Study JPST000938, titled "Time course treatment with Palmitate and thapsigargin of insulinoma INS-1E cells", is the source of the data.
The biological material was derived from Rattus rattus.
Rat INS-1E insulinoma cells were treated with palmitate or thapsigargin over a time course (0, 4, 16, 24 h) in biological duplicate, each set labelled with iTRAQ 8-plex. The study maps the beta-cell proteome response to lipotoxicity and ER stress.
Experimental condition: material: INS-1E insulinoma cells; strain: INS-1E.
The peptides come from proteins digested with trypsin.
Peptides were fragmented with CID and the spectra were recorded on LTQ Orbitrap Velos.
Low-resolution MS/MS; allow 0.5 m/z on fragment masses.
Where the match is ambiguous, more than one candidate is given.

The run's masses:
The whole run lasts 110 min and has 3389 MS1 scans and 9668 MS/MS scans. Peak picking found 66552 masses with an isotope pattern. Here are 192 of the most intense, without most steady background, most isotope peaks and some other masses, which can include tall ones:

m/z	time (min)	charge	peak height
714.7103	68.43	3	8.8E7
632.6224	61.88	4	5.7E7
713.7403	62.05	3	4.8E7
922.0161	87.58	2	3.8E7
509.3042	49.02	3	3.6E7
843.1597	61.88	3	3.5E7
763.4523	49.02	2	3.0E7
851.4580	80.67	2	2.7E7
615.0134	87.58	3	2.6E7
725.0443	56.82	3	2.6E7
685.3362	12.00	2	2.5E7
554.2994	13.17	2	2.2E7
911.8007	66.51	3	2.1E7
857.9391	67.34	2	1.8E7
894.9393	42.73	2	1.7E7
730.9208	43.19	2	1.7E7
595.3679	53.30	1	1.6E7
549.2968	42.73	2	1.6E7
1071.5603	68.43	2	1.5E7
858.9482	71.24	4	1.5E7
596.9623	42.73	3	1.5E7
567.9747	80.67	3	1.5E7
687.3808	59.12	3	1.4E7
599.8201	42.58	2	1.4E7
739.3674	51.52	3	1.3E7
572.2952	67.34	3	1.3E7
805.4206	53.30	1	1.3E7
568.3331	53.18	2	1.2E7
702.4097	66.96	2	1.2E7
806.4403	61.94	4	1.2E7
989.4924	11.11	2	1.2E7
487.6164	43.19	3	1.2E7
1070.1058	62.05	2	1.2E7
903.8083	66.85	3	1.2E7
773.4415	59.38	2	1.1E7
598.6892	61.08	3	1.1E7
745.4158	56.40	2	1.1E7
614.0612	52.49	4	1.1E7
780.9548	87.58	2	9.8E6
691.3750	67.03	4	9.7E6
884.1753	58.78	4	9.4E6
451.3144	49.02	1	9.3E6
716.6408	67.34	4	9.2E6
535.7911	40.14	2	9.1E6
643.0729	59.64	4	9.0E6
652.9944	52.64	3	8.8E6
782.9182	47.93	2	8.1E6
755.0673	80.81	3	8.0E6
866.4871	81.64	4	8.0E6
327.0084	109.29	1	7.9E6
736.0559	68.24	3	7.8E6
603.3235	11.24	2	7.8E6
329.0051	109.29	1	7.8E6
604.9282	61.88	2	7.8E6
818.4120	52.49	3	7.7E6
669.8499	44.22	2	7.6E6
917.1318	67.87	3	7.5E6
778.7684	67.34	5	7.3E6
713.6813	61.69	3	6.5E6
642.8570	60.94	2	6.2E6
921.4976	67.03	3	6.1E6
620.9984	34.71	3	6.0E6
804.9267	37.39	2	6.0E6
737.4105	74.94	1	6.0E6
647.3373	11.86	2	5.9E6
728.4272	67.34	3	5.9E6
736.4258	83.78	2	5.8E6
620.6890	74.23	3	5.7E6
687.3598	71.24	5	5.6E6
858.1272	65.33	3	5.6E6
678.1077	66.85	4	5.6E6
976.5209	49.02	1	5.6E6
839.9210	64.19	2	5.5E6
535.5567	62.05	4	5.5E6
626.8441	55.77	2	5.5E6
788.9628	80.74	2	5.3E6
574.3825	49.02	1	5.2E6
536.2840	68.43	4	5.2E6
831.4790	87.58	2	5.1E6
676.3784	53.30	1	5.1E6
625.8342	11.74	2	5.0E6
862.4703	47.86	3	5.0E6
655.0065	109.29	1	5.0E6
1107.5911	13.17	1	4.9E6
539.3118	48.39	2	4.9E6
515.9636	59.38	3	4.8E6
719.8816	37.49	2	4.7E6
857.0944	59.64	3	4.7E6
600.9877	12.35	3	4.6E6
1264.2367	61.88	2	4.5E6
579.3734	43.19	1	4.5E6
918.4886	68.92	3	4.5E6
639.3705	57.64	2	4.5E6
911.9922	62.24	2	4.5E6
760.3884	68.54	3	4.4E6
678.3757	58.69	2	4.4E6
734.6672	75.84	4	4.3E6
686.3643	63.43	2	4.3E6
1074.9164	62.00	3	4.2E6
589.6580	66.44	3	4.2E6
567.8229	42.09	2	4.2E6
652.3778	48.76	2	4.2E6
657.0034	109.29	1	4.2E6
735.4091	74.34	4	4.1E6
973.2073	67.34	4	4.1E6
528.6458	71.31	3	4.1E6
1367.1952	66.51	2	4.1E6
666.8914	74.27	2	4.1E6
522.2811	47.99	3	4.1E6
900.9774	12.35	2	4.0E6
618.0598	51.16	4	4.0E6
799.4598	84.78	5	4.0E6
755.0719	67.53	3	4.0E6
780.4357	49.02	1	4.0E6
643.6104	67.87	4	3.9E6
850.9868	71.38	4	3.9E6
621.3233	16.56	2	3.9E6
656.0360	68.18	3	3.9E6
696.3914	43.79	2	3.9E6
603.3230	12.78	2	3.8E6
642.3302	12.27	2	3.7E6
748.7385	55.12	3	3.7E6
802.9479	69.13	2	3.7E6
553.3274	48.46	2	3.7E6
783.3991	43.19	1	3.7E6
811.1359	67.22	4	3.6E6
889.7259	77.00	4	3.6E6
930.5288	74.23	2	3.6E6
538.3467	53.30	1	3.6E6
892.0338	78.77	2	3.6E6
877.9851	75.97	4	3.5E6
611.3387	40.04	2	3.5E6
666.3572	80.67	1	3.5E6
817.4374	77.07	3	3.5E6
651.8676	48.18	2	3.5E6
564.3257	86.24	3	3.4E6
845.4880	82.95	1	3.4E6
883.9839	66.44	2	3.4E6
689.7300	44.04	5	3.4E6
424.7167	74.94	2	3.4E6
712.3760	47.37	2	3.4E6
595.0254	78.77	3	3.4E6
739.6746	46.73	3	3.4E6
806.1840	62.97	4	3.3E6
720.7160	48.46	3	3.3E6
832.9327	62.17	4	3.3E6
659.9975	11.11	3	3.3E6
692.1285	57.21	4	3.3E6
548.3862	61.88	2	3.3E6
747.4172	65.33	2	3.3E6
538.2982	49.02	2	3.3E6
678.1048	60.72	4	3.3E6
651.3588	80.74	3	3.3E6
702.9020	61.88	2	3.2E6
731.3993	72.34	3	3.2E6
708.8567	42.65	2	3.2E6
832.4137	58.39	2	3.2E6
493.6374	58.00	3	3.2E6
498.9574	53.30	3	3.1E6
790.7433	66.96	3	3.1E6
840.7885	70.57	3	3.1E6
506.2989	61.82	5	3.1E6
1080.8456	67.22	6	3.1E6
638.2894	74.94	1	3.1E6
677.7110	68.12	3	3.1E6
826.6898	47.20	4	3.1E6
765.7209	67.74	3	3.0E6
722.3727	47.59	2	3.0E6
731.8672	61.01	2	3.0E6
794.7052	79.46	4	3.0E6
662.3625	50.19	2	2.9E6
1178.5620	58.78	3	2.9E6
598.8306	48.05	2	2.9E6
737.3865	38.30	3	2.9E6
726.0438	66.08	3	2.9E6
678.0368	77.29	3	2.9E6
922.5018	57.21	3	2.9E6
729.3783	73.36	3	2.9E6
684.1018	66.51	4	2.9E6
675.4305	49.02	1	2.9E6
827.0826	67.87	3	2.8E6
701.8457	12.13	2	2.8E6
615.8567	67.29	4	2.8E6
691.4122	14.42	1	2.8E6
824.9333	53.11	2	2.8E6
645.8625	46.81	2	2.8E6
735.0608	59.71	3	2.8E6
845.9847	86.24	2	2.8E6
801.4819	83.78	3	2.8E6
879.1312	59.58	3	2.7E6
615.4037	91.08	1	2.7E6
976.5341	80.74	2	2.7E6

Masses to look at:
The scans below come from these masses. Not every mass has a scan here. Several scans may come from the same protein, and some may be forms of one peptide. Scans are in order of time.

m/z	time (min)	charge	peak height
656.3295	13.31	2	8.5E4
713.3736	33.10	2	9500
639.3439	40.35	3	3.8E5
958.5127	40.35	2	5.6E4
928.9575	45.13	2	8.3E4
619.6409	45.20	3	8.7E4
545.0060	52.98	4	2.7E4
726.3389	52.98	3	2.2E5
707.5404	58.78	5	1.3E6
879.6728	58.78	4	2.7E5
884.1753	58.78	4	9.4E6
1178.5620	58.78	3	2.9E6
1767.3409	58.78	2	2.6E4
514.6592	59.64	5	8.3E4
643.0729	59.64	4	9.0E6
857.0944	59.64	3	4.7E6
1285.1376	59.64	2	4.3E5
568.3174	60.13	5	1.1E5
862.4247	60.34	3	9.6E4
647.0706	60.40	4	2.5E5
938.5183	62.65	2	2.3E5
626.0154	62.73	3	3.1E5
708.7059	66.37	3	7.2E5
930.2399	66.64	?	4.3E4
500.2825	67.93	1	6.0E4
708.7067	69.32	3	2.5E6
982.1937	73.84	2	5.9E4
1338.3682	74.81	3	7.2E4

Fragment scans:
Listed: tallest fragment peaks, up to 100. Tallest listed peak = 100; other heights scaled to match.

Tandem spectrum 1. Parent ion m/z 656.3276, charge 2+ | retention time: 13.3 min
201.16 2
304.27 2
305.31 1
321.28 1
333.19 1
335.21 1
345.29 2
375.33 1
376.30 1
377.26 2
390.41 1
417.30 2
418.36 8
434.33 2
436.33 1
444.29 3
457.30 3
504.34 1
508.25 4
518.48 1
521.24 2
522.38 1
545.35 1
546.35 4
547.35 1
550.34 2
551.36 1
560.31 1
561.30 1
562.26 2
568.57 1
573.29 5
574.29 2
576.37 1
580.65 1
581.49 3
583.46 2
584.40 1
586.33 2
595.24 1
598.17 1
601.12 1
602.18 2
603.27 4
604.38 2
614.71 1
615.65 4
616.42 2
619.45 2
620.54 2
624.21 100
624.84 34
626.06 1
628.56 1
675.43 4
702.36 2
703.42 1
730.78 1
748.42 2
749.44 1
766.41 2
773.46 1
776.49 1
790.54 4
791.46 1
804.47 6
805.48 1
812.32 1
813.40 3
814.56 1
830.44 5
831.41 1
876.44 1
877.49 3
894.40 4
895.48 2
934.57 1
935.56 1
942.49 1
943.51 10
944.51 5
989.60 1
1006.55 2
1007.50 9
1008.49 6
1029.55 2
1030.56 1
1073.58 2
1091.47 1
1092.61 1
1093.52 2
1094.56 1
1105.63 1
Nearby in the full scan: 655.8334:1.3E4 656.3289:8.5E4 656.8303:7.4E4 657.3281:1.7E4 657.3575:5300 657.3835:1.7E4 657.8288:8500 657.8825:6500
Candidate sequences:
1. (itraq8)-LQEEGM(ox)ER (90%)
Protein: E3 ubiquitin-protein ligase LRSAM1 (Lrsam1, A0A8I6AEY5, Rattus norvegicus)
Peak annotations: b1 418.36; y3-NH3 434.33; y4 508.25; b2 546.35; b2 13C 547.35; b3 675.43; y6 766.41; b4 804.47; b4 13C 805.48; y7 894.40; y7 13C 895.48; b6 1008.49

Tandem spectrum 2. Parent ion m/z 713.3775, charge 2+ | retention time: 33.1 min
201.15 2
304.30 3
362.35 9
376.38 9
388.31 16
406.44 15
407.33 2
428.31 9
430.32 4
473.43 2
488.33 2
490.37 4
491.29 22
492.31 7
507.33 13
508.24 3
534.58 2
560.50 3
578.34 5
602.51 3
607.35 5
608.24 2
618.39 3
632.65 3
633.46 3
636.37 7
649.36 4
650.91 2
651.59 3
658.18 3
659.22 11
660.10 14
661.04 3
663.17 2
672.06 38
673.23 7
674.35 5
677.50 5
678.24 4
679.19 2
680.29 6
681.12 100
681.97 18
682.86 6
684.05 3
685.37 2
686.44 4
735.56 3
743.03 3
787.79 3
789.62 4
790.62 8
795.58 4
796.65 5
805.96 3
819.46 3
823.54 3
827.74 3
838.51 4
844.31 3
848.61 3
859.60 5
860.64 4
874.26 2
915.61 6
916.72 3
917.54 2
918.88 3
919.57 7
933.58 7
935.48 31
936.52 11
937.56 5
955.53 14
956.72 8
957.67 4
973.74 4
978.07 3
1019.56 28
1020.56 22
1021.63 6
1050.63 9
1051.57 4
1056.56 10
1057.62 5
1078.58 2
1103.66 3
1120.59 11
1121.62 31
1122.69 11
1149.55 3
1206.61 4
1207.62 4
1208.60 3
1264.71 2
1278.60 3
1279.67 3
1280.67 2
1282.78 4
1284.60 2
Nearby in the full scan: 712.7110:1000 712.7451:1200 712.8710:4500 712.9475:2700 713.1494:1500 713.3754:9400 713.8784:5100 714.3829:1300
Candidate sequences:
1. (itraq8)-ADSLVEGTSSR (90%)
Protein: Cap-specific mRNA (nucleoside-2'-O-)-methyltransferase 1 (Cmtr1, Q5U2Z5, Rattus norvegicus)
Peak annotations: b1 376.38; b2-H2O 473.43; y5-NH3 490.37; b2 491.29; b2 13C 492.31; y5 507.33; y5 13C 508.24; b3-H2O 560.50; b3 578.34; y6-H2O 618.39; y6 636.37; y7 735.56; b5 790.62; y8 848.61; b6 919.57; y9 935.48; y9 13C 936.52; y10 1050.63; y10 13C 1051.57

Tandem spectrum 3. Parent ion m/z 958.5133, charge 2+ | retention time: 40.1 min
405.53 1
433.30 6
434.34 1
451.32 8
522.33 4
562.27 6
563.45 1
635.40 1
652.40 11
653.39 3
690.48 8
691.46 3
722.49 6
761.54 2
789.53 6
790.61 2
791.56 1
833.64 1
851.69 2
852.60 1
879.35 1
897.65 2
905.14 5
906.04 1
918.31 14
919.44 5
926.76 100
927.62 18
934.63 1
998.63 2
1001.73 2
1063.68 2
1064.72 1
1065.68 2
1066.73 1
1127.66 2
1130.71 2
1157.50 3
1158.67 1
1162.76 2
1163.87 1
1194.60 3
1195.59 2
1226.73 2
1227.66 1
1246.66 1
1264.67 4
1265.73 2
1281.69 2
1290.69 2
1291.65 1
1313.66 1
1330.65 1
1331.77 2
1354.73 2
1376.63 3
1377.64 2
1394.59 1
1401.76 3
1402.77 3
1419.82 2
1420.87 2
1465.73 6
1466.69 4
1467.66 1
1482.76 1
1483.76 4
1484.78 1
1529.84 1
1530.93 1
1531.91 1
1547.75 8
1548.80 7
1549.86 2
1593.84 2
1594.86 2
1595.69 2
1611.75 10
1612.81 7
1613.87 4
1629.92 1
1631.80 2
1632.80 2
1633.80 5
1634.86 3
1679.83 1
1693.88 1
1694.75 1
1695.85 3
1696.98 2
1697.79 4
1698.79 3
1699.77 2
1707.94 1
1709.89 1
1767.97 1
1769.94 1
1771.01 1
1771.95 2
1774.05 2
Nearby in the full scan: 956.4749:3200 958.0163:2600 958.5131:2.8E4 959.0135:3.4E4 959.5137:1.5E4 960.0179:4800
Candidate sequences:
1. (itraq8)-QEQVEM(ox)ESLAK(itraq8) (99%)
Protein: MICOS complex subunit MIC60 (Immt, A6IA90, Rattus norvegicus)
Peak annotations: y1 451.32; y2 522.33; b2 562.27; b2 13C 563.45; b3 690.48; b3 13C 691.46; y4 722.49; b4 789.53; b4 13C 790.61; b5 918.31; b5 13C 919.44; y6 998.63; b6 1065.68; b6 13C 1066.73; y7 1127.66; b7 1194.60; b7 13C 1195.59; b8-NH3 1264.67; b8-NH3 13C 1265.73; y9 1354.73; b9-H2O 1376.63; y10 1483.76; y10 13C 1484.78

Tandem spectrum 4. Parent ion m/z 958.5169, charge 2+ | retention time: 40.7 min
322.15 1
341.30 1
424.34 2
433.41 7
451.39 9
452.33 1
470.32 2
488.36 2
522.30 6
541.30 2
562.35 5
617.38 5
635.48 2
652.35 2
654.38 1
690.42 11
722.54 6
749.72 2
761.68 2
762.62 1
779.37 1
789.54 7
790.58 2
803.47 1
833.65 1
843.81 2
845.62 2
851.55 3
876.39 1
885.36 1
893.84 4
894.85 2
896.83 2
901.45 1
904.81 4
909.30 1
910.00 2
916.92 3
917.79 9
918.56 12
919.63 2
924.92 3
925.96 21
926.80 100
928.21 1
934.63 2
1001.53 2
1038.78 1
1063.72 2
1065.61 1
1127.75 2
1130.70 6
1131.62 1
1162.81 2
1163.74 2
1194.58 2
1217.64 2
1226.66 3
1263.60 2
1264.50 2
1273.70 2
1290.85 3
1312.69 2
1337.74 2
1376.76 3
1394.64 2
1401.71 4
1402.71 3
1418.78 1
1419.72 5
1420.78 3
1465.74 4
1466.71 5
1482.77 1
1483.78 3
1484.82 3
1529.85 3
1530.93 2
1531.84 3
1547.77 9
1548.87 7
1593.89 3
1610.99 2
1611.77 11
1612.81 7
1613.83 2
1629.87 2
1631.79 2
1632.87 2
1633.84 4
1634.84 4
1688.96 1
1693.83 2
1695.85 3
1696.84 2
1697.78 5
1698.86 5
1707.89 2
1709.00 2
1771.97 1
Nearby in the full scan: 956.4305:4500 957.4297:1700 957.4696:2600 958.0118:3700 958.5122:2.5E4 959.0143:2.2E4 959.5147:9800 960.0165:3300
Same precursor as scan 3. The peaks in common include that scan's b4, b5, b6, y1, y2, y4, y7 and y10.
Candidate sequences:
1. (itraq8)-QEQVEM(ox)ESLAK(itraq8) (99%)
Protein: MICOS complex subunit MIC60 (Immt, A6IA90, Rattus norvegicus)
Peak annotations: y1 451.39; y1 13C 452.33; y2 522.30; b2 562.35; y3 635.48; b3 690.42; y4 722.54; b4 789.54; b4 13C 790.58; y5 851.55; b5 918.56; b5 13C 919.63; b6 1065.61; y7 1127.75; y8 1226.66; y9-NH3 1337.74; b9-H2O 1376.76; b10 1465.74; y10-NH3 1466.71; y10 1483.78; y10 13C 1484.82

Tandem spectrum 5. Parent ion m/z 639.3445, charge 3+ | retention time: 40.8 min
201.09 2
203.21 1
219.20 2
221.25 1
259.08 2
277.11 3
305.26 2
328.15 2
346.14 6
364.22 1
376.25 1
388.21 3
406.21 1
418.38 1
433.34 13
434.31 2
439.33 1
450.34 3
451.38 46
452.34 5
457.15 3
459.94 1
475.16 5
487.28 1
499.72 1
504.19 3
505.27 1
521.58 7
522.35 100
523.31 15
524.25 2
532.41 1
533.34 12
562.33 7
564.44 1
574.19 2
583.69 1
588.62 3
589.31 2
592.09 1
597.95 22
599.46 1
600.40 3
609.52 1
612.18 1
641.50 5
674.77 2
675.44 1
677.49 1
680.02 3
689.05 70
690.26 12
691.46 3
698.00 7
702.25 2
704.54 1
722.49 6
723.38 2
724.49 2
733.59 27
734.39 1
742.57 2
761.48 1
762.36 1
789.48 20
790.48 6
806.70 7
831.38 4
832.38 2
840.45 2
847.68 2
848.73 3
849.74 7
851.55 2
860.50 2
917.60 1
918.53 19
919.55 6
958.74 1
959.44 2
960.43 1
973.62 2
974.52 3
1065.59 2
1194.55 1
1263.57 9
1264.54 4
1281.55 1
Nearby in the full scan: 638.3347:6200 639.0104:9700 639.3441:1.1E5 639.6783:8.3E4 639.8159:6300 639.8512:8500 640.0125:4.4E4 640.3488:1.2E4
The same neutral mass as scan 3, at another charge. The peaks in common include scan 3's b2, b4, b5, b6, y1, y2 and y4.
Candidate sequences:
1. (itraq8)-QEQVEM(ox)ESLAK(itraq8) (99%)
Protein: MICOS complex subunit MIC60 (Immt, A6IA90, Rattus norvegicus)
Peak annotations: b1 433.34; b1 13C 434.31; y1 451.38; y1 13C 452.34; y2 522.35; y2 13C 523.31; b6++ 533.34; b2 562.33; b7++ 597.95; b8++ 641.50; b9-H2O++ 689.05; b9++ 698.00; y4 722.49; y4 13C 723.38; b10-H2O++ 724.49; b10++ or y10-H2O++ 733.59; b4 789.48; b4 13C 790.48; b5 918.53; b5 13C 919.55; b6 1065.59; b8-H2O 1263.57; b8-H2O 13C 1264.54

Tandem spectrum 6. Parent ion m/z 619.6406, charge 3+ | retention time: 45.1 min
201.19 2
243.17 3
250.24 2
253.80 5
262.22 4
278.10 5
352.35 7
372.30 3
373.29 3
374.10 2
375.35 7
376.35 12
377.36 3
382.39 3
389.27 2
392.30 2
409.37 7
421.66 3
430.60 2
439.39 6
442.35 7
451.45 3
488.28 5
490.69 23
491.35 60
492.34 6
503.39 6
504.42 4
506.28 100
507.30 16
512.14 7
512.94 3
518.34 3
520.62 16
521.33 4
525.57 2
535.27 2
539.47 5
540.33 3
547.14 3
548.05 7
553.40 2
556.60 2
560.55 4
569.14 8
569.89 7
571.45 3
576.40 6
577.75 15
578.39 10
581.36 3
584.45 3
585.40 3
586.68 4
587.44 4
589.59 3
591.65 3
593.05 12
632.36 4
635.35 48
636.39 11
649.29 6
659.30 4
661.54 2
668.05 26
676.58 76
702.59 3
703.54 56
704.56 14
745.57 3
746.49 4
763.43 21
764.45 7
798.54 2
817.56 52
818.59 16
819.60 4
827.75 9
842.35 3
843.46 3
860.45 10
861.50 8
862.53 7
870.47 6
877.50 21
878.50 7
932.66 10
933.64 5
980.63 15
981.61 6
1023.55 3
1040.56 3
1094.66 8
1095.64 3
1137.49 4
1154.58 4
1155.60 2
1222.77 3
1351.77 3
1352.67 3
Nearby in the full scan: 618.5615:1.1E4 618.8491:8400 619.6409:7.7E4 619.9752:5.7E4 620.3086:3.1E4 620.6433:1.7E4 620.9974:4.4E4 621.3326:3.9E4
Candidate sequences:
1. (itraq8)-ADIVNYNQEPM(ox)SR (99%)
Protein: Ras-related protein Rab-28 (Rab28, P51158, Rattus norvegicus)
Peak annotations: y2 262.22; b1 376.35; b1 13C 377.36; y6++ 382.39; y7++ 439.39; y4-H2O 488.28; b6++ 490.69; b2 491.35; b2 13C 492.34; y4 506.28; y4 13C 507.30; y8++ 520.62; y9-H2O++ or y9-NH3++ 569.14; a3 576.40; y9++ 577.75; y5 635.35; y5 13C 636.39; b9++ 676.58; b4 703.54; b4 13C 704.56; y6 763.43; y6 13C 764.45; b5 817.56; b5 13C 818.59; y7-NH3 860.45; y7 877.50; y7 13C 878.50; b6 980.63; b6 13C 981.61; y8 1040.56; b7 1094.66; b7 13C 1095.64; y9 1154.58; y9 13C 1155.60; b8 1222.77; b9 1351.77; b9 13C 1352.67

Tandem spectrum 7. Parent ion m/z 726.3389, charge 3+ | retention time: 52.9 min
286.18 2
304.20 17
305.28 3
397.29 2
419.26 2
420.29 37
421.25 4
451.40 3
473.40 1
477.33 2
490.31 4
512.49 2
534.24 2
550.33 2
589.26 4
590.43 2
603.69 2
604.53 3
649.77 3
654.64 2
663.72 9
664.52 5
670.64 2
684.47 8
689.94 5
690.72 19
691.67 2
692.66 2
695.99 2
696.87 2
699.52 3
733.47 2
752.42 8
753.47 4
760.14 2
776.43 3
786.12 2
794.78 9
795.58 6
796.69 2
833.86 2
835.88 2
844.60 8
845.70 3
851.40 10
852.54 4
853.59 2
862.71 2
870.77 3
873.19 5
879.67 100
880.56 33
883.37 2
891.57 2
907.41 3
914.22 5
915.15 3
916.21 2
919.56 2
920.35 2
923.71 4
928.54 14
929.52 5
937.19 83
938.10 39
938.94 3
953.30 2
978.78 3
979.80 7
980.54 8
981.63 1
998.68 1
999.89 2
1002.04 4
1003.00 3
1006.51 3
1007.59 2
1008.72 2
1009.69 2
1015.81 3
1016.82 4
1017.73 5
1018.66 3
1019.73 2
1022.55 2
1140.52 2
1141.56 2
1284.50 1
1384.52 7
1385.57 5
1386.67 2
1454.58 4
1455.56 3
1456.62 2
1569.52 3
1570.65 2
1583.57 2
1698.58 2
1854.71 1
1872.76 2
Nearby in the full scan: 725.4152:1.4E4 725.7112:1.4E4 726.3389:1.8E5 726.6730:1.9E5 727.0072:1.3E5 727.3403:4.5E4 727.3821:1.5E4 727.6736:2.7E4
Candidate sequences:
1. (itraq8)-N(deam)GC(cam)RPFC(cam)EVYVGEER (95%)
Protein: Cyclin-G-associated kinase (Gak, P97874, Rattus norvegicus)
Peak annotations: y2 304.20; b1 420.29; b1 13C 421.25; b2 477.33; y4 490.31; y5 589.26; b8++ 663.72; y6 752.42; y6 13C 753.47; b4-NH3 776.43; b10++ 794.78; b11++ 844.60; b12++ 873.19; y14++ 879.67; b13-H2O++ 928.54; b13++ 937.19; y8 980.54; y8 13C 981.63; b14++ 1002.04; y9 1140.52; y11 1384.52; y11 13C 1385.57

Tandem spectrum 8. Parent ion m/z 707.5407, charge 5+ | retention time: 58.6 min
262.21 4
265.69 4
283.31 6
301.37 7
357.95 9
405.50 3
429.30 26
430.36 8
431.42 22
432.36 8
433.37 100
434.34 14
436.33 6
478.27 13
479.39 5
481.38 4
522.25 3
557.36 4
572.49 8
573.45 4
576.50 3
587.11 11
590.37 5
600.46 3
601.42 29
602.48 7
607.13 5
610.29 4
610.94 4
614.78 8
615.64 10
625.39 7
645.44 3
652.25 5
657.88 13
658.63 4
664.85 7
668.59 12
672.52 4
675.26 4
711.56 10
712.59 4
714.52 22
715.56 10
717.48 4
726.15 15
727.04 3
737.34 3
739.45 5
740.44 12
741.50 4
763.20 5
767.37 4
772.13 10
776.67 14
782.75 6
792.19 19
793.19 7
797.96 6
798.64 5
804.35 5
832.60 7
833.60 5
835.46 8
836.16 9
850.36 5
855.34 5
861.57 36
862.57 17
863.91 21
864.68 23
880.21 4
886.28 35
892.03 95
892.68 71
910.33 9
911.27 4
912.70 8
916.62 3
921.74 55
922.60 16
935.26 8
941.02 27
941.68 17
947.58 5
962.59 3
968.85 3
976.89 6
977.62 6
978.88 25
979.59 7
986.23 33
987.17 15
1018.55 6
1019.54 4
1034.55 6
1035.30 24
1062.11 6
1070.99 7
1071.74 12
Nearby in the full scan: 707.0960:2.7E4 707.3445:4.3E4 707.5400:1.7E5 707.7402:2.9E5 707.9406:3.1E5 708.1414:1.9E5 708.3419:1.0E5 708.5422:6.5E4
Candidate sequences:
1. (itraq8)-QPAIM(ox)PGQSYGLEDGSC(cam)SYK(itraq8)DFSESR (99%)
Protein: Heterogeneous nuclear ribonucleoprotein L (Hnrnpl, F1LQ48, Rattus norvegicus)
Peak annotations: y2 262.21; b1 433.37; b1 13C 434.34; y4 478.27; y4 13C 479.39; y7++ 587.11; b3 601.42; b3 13C 602.48; y5 625.39; y14+++ 657.88; y8++ 668.59; b4 714.52; b4 13C 715.56; y6 740.44; y6 13C 741.50; b5 861.57; b5 13C 862.57; y21+++ 892.03; y13++ 921.74; y22+++ 941.02; y23+++ 978.88; y14++ 986.23

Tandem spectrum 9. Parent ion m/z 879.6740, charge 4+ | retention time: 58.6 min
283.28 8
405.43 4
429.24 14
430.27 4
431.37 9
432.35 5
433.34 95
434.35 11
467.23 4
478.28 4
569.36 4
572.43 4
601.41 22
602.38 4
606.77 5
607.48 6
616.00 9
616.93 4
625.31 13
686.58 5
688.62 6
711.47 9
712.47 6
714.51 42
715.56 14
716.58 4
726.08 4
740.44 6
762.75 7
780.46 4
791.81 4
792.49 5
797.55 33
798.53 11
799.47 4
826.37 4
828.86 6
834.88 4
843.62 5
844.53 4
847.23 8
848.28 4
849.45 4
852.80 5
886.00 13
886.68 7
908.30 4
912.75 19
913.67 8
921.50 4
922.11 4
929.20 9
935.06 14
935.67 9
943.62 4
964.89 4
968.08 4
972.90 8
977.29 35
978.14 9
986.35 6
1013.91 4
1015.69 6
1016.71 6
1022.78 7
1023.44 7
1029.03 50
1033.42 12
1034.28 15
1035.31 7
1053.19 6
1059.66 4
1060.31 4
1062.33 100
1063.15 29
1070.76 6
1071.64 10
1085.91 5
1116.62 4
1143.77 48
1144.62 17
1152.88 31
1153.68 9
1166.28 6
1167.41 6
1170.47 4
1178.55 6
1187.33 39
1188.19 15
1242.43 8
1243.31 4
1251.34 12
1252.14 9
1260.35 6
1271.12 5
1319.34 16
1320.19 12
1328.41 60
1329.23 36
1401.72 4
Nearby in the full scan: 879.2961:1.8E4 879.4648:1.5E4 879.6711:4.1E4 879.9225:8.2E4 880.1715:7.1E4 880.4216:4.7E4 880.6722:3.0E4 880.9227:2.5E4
Candidate sequences: none found

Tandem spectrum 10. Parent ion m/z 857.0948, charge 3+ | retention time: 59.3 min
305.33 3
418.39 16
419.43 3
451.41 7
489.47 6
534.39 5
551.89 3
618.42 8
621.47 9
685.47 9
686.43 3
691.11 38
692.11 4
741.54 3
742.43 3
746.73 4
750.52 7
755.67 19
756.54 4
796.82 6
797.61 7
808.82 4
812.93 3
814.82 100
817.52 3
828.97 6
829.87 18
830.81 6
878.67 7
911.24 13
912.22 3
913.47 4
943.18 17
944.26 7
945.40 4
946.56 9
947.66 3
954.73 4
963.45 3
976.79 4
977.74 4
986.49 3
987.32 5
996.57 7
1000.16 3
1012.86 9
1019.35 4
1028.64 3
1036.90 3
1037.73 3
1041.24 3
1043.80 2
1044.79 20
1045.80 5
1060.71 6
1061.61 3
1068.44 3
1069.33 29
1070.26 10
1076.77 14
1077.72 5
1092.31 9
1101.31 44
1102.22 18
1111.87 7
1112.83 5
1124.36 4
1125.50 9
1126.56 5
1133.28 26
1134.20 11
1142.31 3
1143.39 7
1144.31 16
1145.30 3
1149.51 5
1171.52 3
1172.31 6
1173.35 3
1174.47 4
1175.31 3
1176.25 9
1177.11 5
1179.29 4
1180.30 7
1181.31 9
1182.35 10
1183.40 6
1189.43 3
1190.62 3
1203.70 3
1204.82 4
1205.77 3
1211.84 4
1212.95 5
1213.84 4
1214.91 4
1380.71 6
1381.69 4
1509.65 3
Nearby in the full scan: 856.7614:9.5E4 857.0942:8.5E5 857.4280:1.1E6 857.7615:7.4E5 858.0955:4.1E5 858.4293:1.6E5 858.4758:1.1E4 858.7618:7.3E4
Candidate sequences:
1. (itraq8)-LAEQAERYDEM(ox)VESM(ox)K(itraq8) (99%)
Protein: 14-3-3 protein epsilon (Ywhae, P62260, Rattus norvegicus)
Peak annotations: b1 418.39; b1 13C 419.43; y1 451.41; b2 489.47; b3 618.42; y3 685.47; y3 13C 686.43; b9++ 691.11; b10++ 755.67; b5 817.52; b11++ 828.97; b12++ 878.67; b13++ 943.18; b6 946.56; b6 13C 947.66; y14++ 1041.24; y15++ 1076.77; b9 1380.71; b9 13C 1381.69

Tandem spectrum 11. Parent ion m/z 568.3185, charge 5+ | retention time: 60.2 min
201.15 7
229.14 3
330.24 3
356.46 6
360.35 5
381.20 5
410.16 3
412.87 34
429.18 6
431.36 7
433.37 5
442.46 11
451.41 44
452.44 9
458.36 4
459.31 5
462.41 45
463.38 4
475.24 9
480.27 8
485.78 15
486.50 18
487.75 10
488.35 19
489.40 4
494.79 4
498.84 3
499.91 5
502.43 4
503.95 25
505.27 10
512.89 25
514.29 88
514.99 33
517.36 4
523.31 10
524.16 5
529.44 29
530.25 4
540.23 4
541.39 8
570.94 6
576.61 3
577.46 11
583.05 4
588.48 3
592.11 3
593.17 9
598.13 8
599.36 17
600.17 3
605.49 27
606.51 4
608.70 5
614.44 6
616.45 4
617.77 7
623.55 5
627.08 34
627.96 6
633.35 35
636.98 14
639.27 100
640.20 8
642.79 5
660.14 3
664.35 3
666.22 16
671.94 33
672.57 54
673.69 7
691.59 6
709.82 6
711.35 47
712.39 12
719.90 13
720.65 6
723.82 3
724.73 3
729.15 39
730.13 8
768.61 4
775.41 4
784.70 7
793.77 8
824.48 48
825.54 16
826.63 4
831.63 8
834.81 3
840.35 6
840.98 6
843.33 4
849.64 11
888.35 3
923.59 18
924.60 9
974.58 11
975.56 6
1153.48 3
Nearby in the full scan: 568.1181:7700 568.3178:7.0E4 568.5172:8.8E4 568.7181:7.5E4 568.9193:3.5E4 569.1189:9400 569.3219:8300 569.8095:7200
Candidate sequences:
1. (itraq8)-GADYLVTEVEN(deam)GGSLGSK(itraq8)K(itraq8) (70%)
Protein: Pyruvate kinase PKM (Pkm, P11980, Rattus norvegicus), if the peptide is right
Peak annotations: b5++ 412.87; y2++ 442.46; y1 451.41; y1 13C 452.44; b6++ 462.41; y3++ 485.78; y4++ 514.29; y10+++ 529.44; b8++ 577.46; b9++ 627.08; y13+++ 639.27; b4 711.35; b4 13C 712.39; y9++ 729.15; y10++ 793.77; b5 824.48; b5 13C 825.54; b14++ 849.64; b6 923.59; b6 13C 924.60

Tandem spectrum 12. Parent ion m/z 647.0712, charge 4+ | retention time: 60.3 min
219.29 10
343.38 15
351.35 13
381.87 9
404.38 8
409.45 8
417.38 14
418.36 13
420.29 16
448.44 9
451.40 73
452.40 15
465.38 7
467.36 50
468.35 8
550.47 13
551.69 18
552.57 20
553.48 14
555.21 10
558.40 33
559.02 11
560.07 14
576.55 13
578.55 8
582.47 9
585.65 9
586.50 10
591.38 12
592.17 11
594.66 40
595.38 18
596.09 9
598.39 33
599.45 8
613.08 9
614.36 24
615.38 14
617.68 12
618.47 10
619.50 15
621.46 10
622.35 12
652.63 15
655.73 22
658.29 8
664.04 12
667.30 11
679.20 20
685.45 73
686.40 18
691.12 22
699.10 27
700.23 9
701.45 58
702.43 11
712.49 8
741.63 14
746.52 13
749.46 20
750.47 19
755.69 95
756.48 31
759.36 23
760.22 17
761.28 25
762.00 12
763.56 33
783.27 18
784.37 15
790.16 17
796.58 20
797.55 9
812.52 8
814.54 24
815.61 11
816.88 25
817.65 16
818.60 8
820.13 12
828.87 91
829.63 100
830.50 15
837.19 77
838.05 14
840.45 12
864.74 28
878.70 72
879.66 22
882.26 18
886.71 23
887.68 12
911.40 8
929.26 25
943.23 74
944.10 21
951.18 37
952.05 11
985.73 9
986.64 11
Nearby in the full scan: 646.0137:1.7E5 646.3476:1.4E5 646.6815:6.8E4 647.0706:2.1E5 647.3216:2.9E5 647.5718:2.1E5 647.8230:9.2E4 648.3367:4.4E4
Against scan 10, the neutral mass is about 15.99 Da heavier. The peaks in common include that scan's b9++, b10++, y1 and y3. Moved by the same mass, divided by the ion's charge: scan 10's b11++ to 837.19, b12++ to 886.71, b13++ to 951.18.
Candidate sequences:
1. (itraq8)-LAEQAERYDEM(diox)VESM(ox)K(itraq8) (90%)
Protein: 14-3-3 protein epsilon (Ywhae, P62260, Rattus norvegicus)
Peak annotations: y1 451.40; y1 13C 452.40; y2 598.39; y2 13C 599.45; y3 685.45; y3 13C 686.40; b9++ 691.12; b4 746.52; b10++ 755.69; y4 814.54; y4 13C 815.61; b11++ 837.19; b12++ 886.71; b13++ 951.18

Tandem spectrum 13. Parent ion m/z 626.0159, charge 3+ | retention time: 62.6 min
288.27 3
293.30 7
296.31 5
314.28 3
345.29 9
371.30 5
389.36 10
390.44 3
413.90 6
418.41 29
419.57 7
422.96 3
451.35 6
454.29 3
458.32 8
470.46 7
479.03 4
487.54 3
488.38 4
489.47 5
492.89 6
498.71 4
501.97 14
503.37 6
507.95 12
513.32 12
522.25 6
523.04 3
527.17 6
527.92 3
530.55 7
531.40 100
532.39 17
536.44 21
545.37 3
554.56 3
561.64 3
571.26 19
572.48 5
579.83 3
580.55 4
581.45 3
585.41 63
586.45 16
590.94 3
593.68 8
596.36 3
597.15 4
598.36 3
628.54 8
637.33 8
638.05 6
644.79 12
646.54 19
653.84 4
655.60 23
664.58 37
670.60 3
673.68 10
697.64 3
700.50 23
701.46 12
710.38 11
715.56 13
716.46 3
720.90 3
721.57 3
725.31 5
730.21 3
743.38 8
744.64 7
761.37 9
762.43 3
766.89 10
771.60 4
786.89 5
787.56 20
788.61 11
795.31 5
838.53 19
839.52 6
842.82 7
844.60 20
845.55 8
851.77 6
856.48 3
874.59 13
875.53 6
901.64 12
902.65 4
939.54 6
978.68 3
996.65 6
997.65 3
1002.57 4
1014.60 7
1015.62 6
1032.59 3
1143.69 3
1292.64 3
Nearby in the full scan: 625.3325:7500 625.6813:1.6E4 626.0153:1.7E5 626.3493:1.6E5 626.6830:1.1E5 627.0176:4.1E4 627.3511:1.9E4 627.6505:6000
Candidate sequences:
1. (itraq8)-LLPSEGTSSDPVTLR (99%)
Protein: E3 ubiquitin-protein ligase AMFR (Amfr, A0A0G2K437, Rattus norvegicus)
Peak annotations: y2 288.27; y3-H2O 371.30; y3 389.36; b1 418.41; b1 13C 419.57; b7++ 501.97; y10-H2O++ 507.95; b2 531.40; b2 13C 532.39; b8-H2O++ 536.44; b8++ 545.37; y5 585.41; y5 13C 586.45; b3 628.54; b10-H2O++ 637.33; b10++ 646.54; y13-H2O++ 664.58; y13++ 673.68; y6 700.50; y6 13C 701.46; b4 715.56; b4 13C 716.46; y7 787.56; y7 13C 788.61; b5 844.60; b5 13C 845.55; y8 874.59; y8 13C 875.53; b6 901.64; b6 13C 902.65; y10 1032.59

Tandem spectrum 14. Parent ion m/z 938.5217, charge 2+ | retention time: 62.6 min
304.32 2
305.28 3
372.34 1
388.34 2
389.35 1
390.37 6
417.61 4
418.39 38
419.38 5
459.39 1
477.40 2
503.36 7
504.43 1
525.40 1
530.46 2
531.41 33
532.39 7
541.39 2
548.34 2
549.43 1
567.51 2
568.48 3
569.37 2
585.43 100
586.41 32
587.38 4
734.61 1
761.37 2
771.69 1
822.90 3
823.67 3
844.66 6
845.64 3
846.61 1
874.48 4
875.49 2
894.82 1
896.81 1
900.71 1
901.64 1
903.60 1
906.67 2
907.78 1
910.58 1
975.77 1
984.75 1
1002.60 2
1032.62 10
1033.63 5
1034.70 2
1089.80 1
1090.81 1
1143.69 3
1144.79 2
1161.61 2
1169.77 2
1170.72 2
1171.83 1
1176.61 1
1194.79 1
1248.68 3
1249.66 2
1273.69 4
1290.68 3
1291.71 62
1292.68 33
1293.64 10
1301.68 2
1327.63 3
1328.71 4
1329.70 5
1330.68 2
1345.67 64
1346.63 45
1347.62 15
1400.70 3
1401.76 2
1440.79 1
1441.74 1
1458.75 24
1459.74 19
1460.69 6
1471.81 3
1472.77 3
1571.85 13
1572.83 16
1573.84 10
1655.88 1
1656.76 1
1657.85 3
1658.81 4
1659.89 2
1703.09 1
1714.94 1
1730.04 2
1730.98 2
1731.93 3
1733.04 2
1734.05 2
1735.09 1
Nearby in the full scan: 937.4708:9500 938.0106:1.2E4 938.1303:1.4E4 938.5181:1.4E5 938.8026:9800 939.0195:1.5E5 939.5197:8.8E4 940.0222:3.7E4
The same neutral mass as scan 13, at another charge and at about the same time. The peaks in common include that scan's b1, b2, b5, y5, y8 and y10.
Candidate sequences:
1. (itraq8)-LLPSEGTSSDPVTLR (99%)
Protein: E3 ubiquitin-protein ligase AMFR (Amfr, A0A0G2K437, Rattus norvegicus)
Peak annotations: a1 390.37; b1 418.39; b1 13C 419.38; a2 503.36; b2 531.41; b2 13C 532.39; y5-H2O 567.51; y5-NH3 568.48; y5-NH3 13C 569.37; y5 585.43; y5 13C 586.41; b5 844.66; b5 13C 845.64; y8 874.48; y8 13C 875.49; y10 1032.62; y10 13C 1033.63; y11-H2O 1143.69; y11-H2O 13C 1144.79; y11 1161.61; y12 1248.68; y12 13C 1249.66; b10-H2O 1273.69; b10 1291.71; b10 13C 1292.68; y13-H2O 1327.63; y13-NH3 1328.71; y13 1345.67; y13 13C 1346.63; y14 1458.75; y14 13C 1459.74; b13-NH3 1571.85; b13-NH3 13C 1572.83

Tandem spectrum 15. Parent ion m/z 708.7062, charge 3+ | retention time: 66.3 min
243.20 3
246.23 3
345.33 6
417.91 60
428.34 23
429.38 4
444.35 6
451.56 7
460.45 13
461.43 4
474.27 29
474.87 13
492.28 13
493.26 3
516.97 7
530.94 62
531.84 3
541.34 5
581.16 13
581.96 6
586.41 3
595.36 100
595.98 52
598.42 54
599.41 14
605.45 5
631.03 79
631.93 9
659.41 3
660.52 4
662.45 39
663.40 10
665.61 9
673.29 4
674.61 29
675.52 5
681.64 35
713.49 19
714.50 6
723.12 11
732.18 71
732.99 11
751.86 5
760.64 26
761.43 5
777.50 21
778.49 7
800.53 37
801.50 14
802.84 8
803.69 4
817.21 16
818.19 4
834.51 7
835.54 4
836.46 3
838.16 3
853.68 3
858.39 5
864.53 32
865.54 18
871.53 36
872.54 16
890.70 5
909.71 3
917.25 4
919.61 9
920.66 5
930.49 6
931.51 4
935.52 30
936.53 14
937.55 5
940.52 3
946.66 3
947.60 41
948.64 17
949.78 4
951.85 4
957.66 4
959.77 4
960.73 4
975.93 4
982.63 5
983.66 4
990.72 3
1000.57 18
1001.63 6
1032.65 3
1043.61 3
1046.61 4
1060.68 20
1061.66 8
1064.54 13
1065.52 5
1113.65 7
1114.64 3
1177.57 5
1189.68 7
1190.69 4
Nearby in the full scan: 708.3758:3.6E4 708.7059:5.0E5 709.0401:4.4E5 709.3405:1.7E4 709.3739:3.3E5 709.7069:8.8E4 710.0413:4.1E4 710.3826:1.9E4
Candidate sequences:
1. (itraq8)-RFD(-h2o)EILEASDGIM(ox)VAR (50%)
2. (itraq8)-RFDE(-h2o)ILEASDGIM(ox)VAR (35%)
Localization is not certain.
Protein: Pyruvate kinase PKM (Pkm, P11980, Rattus norvegicus)
Peak annotations (best match): y2 246.23; y3 345.33; b4++ 417.91; b5++ or y4-H2O 474.27; y4 492.28; y4 13C 493.26; b6++ 530.94; b7++ 595.36; y5 605.45; b8++ 631.03; y6 662.45; y6 13C 663.40; b9-H2O++ 665.61; b9++ 674.61; b10-H2O++ 723.12; b10++ 732.18; b11++ 760.64; y7 777.50; y7 13C 778.49; b12++ 817.21; b4 834.51; b4 13C 835.54; y8 864.53; y8 13C 865.54; b13++ 890.70; a5 919.61; y9 935.52; y9 13C 936.53; b5 947.60; b5 13C 948.64; b6-NH3 1043.61; b6 1060.68; b6 13C 1061.66; y10 1064.54; y10 13C 1065.52; y11 1177.57; b7 1189.68; b7 13C 1190.69

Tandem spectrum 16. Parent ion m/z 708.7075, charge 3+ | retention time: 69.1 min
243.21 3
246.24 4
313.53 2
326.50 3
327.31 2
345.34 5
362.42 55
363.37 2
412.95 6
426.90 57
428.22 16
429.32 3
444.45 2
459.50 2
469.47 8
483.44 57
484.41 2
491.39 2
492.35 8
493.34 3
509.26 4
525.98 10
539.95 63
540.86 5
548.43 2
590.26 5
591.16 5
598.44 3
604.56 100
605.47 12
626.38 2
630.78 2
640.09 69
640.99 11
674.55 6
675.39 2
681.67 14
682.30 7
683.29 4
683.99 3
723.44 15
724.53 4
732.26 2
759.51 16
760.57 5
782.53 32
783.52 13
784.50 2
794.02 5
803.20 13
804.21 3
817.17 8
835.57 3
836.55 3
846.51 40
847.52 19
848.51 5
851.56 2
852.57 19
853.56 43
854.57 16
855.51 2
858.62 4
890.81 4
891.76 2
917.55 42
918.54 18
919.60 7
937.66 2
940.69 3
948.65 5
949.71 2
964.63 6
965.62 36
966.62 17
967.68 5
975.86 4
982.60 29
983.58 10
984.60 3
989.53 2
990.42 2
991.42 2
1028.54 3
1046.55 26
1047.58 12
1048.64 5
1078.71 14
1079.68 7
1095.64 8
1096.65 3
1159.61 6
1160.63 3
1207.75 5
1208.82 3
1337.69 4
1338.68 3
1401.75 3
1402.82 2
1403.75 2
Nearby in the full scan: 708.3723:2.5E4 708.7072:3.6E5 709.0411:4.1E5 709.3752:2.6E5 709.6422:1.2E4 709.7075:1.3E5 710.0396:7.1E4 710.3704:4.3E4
Candidate sequences:
1. (itraq8)-RFDEILEASD(-h2o)GIM(ox)VAR (80%)
2. (itraq8)-RFDEILEAS(-h2o)DGIM(ox)VAR (5%)
Localization is not certain.
Protein: Pyruvate kinase PKM (Pkm, P11980, Rattus norvegicus)
Peak annotations (best match): y2 246.24; y3 345.34; b3++ 362.42; b4++ 426.90; y9++ 459.50; b5++ 483.44; y4 492.35; y4 13C 493.34; b6++ 539.95; b7++ 604.56; y5 605.47; b8++ 640.09; y7 759.51; b12++ 817.17; y8 846.51; y8 13C 847.52; b4 852.57; y9 917.55; y9 13C 918.54; b5 965.62; b5 13C 966.62; y10 1046.55; y10 13C 1047.58; b6 1078.71; b6 13C 1079.68; y11 1159.61; y11 13C 1160.63; b7 1207.75; b7 13C 1208.82; y13 1401.75; y13 13C 1402.82

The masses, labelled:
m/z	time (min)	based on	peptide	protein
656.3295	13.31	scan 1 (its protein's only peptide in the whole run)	(itraq8)-LQEEGM(ox)ER	Lrsam1 (rests on one peptide)
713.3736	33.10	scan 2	(itraq8)-ADSLVEGTSSR	Cmtr1
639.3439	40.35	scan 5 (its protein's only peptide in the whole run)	(itraq8)-QEQVEM(ox)ESLAK(itraq8)	Immt (rests on one peptide)
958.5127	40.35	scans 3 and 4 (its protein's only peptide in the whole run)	(itraq8)-QEQVEM(ox)ESLAK(itraq8)	Immt (rests on one peptide)
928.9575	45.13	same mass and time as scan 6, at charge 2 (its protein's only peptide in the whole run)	(itraq8)-ADIVNYNQEPM(ox)SR	Rab28 (rests on one peptide)
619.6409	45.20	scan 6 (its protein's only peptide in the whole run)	(itraq8)-ADIVNYNQEPM(ox)SR	Rab28 (rests on one peptide)
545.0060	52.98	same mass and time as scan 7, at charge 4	(itraq8)-N(deam)GC(cam)RPFC(cam)EVYVGEER	Gak
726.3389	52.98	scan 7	(itraq8)-N(deam)GC(cam)RPFC(cam)EVYVGEER	Gak
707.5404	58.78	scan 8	(itraq8)-QPAIM(ox)PGQSYGLEDGSC(cam)SYK(itraq8)DFSESR	Hnrnpl
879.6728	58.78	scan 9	unknown	-
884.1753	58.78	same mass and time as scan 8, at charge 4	(itraq8)-QPAIM(ox)PGQSYGLEDGSC(cam)SYK(itraq8)DFSESR	Hnrnpl
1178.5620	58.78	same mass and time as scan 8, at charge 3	(itraq8)-QPAIM(ox)PGQSYGLEDGSC(cam)SYK(itraq8)DFSESR	Hnrnpl
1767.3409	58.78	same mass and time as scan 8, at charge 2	(itraq8)-QPAIM(ox)PGQSYGLEDGSC(cam)SYK(itraq8)DFSESR	Hnrnpl
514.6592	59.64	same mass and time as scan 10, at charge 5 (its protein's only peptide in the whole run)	(itraq8)-LAEQAERYDEM(ox)VESM(ox)K(itraq8)	Ywhae (rests on one peptide)
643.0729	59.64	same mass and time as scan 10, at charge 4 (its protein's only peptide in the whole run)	(itraq8)-LAEQAERYDEM(ox)VESM(ox)K(itraq8)	Ywhae (rests on one peptide)
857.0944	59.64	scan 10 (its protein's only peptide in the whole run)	(itraq8)-LAEQAERYDEM(ox)VESM(ox)K(itraq8)	Ywhae (rests on one peptide)
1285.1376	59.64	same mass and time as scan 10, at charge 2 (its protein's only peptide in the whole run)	(itraq8)-LAEQAERYDEM(ox)VESM(ox)K(itraq8)	Ywhae (rests on one peptide)
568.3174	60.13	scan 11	(itraq8)-GADYLVTEVEN(deam)GGSLGSK(itraq8)K(itraq8) (uncertain)	Pkm, if the peptide is right
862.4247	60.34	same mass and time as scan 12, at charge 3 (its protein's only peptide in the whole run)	(itraq8)-LAEQAERYDEM(diox)VESM(ox)K(itraq8)	Ywhae (rests on one peptide)
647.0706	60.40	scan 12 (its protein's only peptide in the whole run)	(itraq8)-LAEQAERYDEM(diox)VESM(ox)K(itraq8)	Ywhae (rests on one peptide)
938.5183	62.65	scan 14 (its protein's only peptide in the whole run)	(itraq8)-LLPSEGTSSDPVTLR	Amfr (rests on one peptide)
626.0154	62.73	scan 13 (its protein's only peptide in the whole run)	(itraq8)-LLPSEGTSSDPVTLR	Amfr (rests on one peptide)
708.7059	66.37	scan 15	(itraq8)-RFD(-h2o)EILEASDGIM(ox)VAR (site uncertain)	Pkm
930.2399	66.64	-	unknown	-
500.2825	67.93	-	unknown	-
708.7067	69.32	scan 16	(itraq8)-RFDEILEASD(-h2o)GIM(ox)VAR (site uncertain)	Pkm
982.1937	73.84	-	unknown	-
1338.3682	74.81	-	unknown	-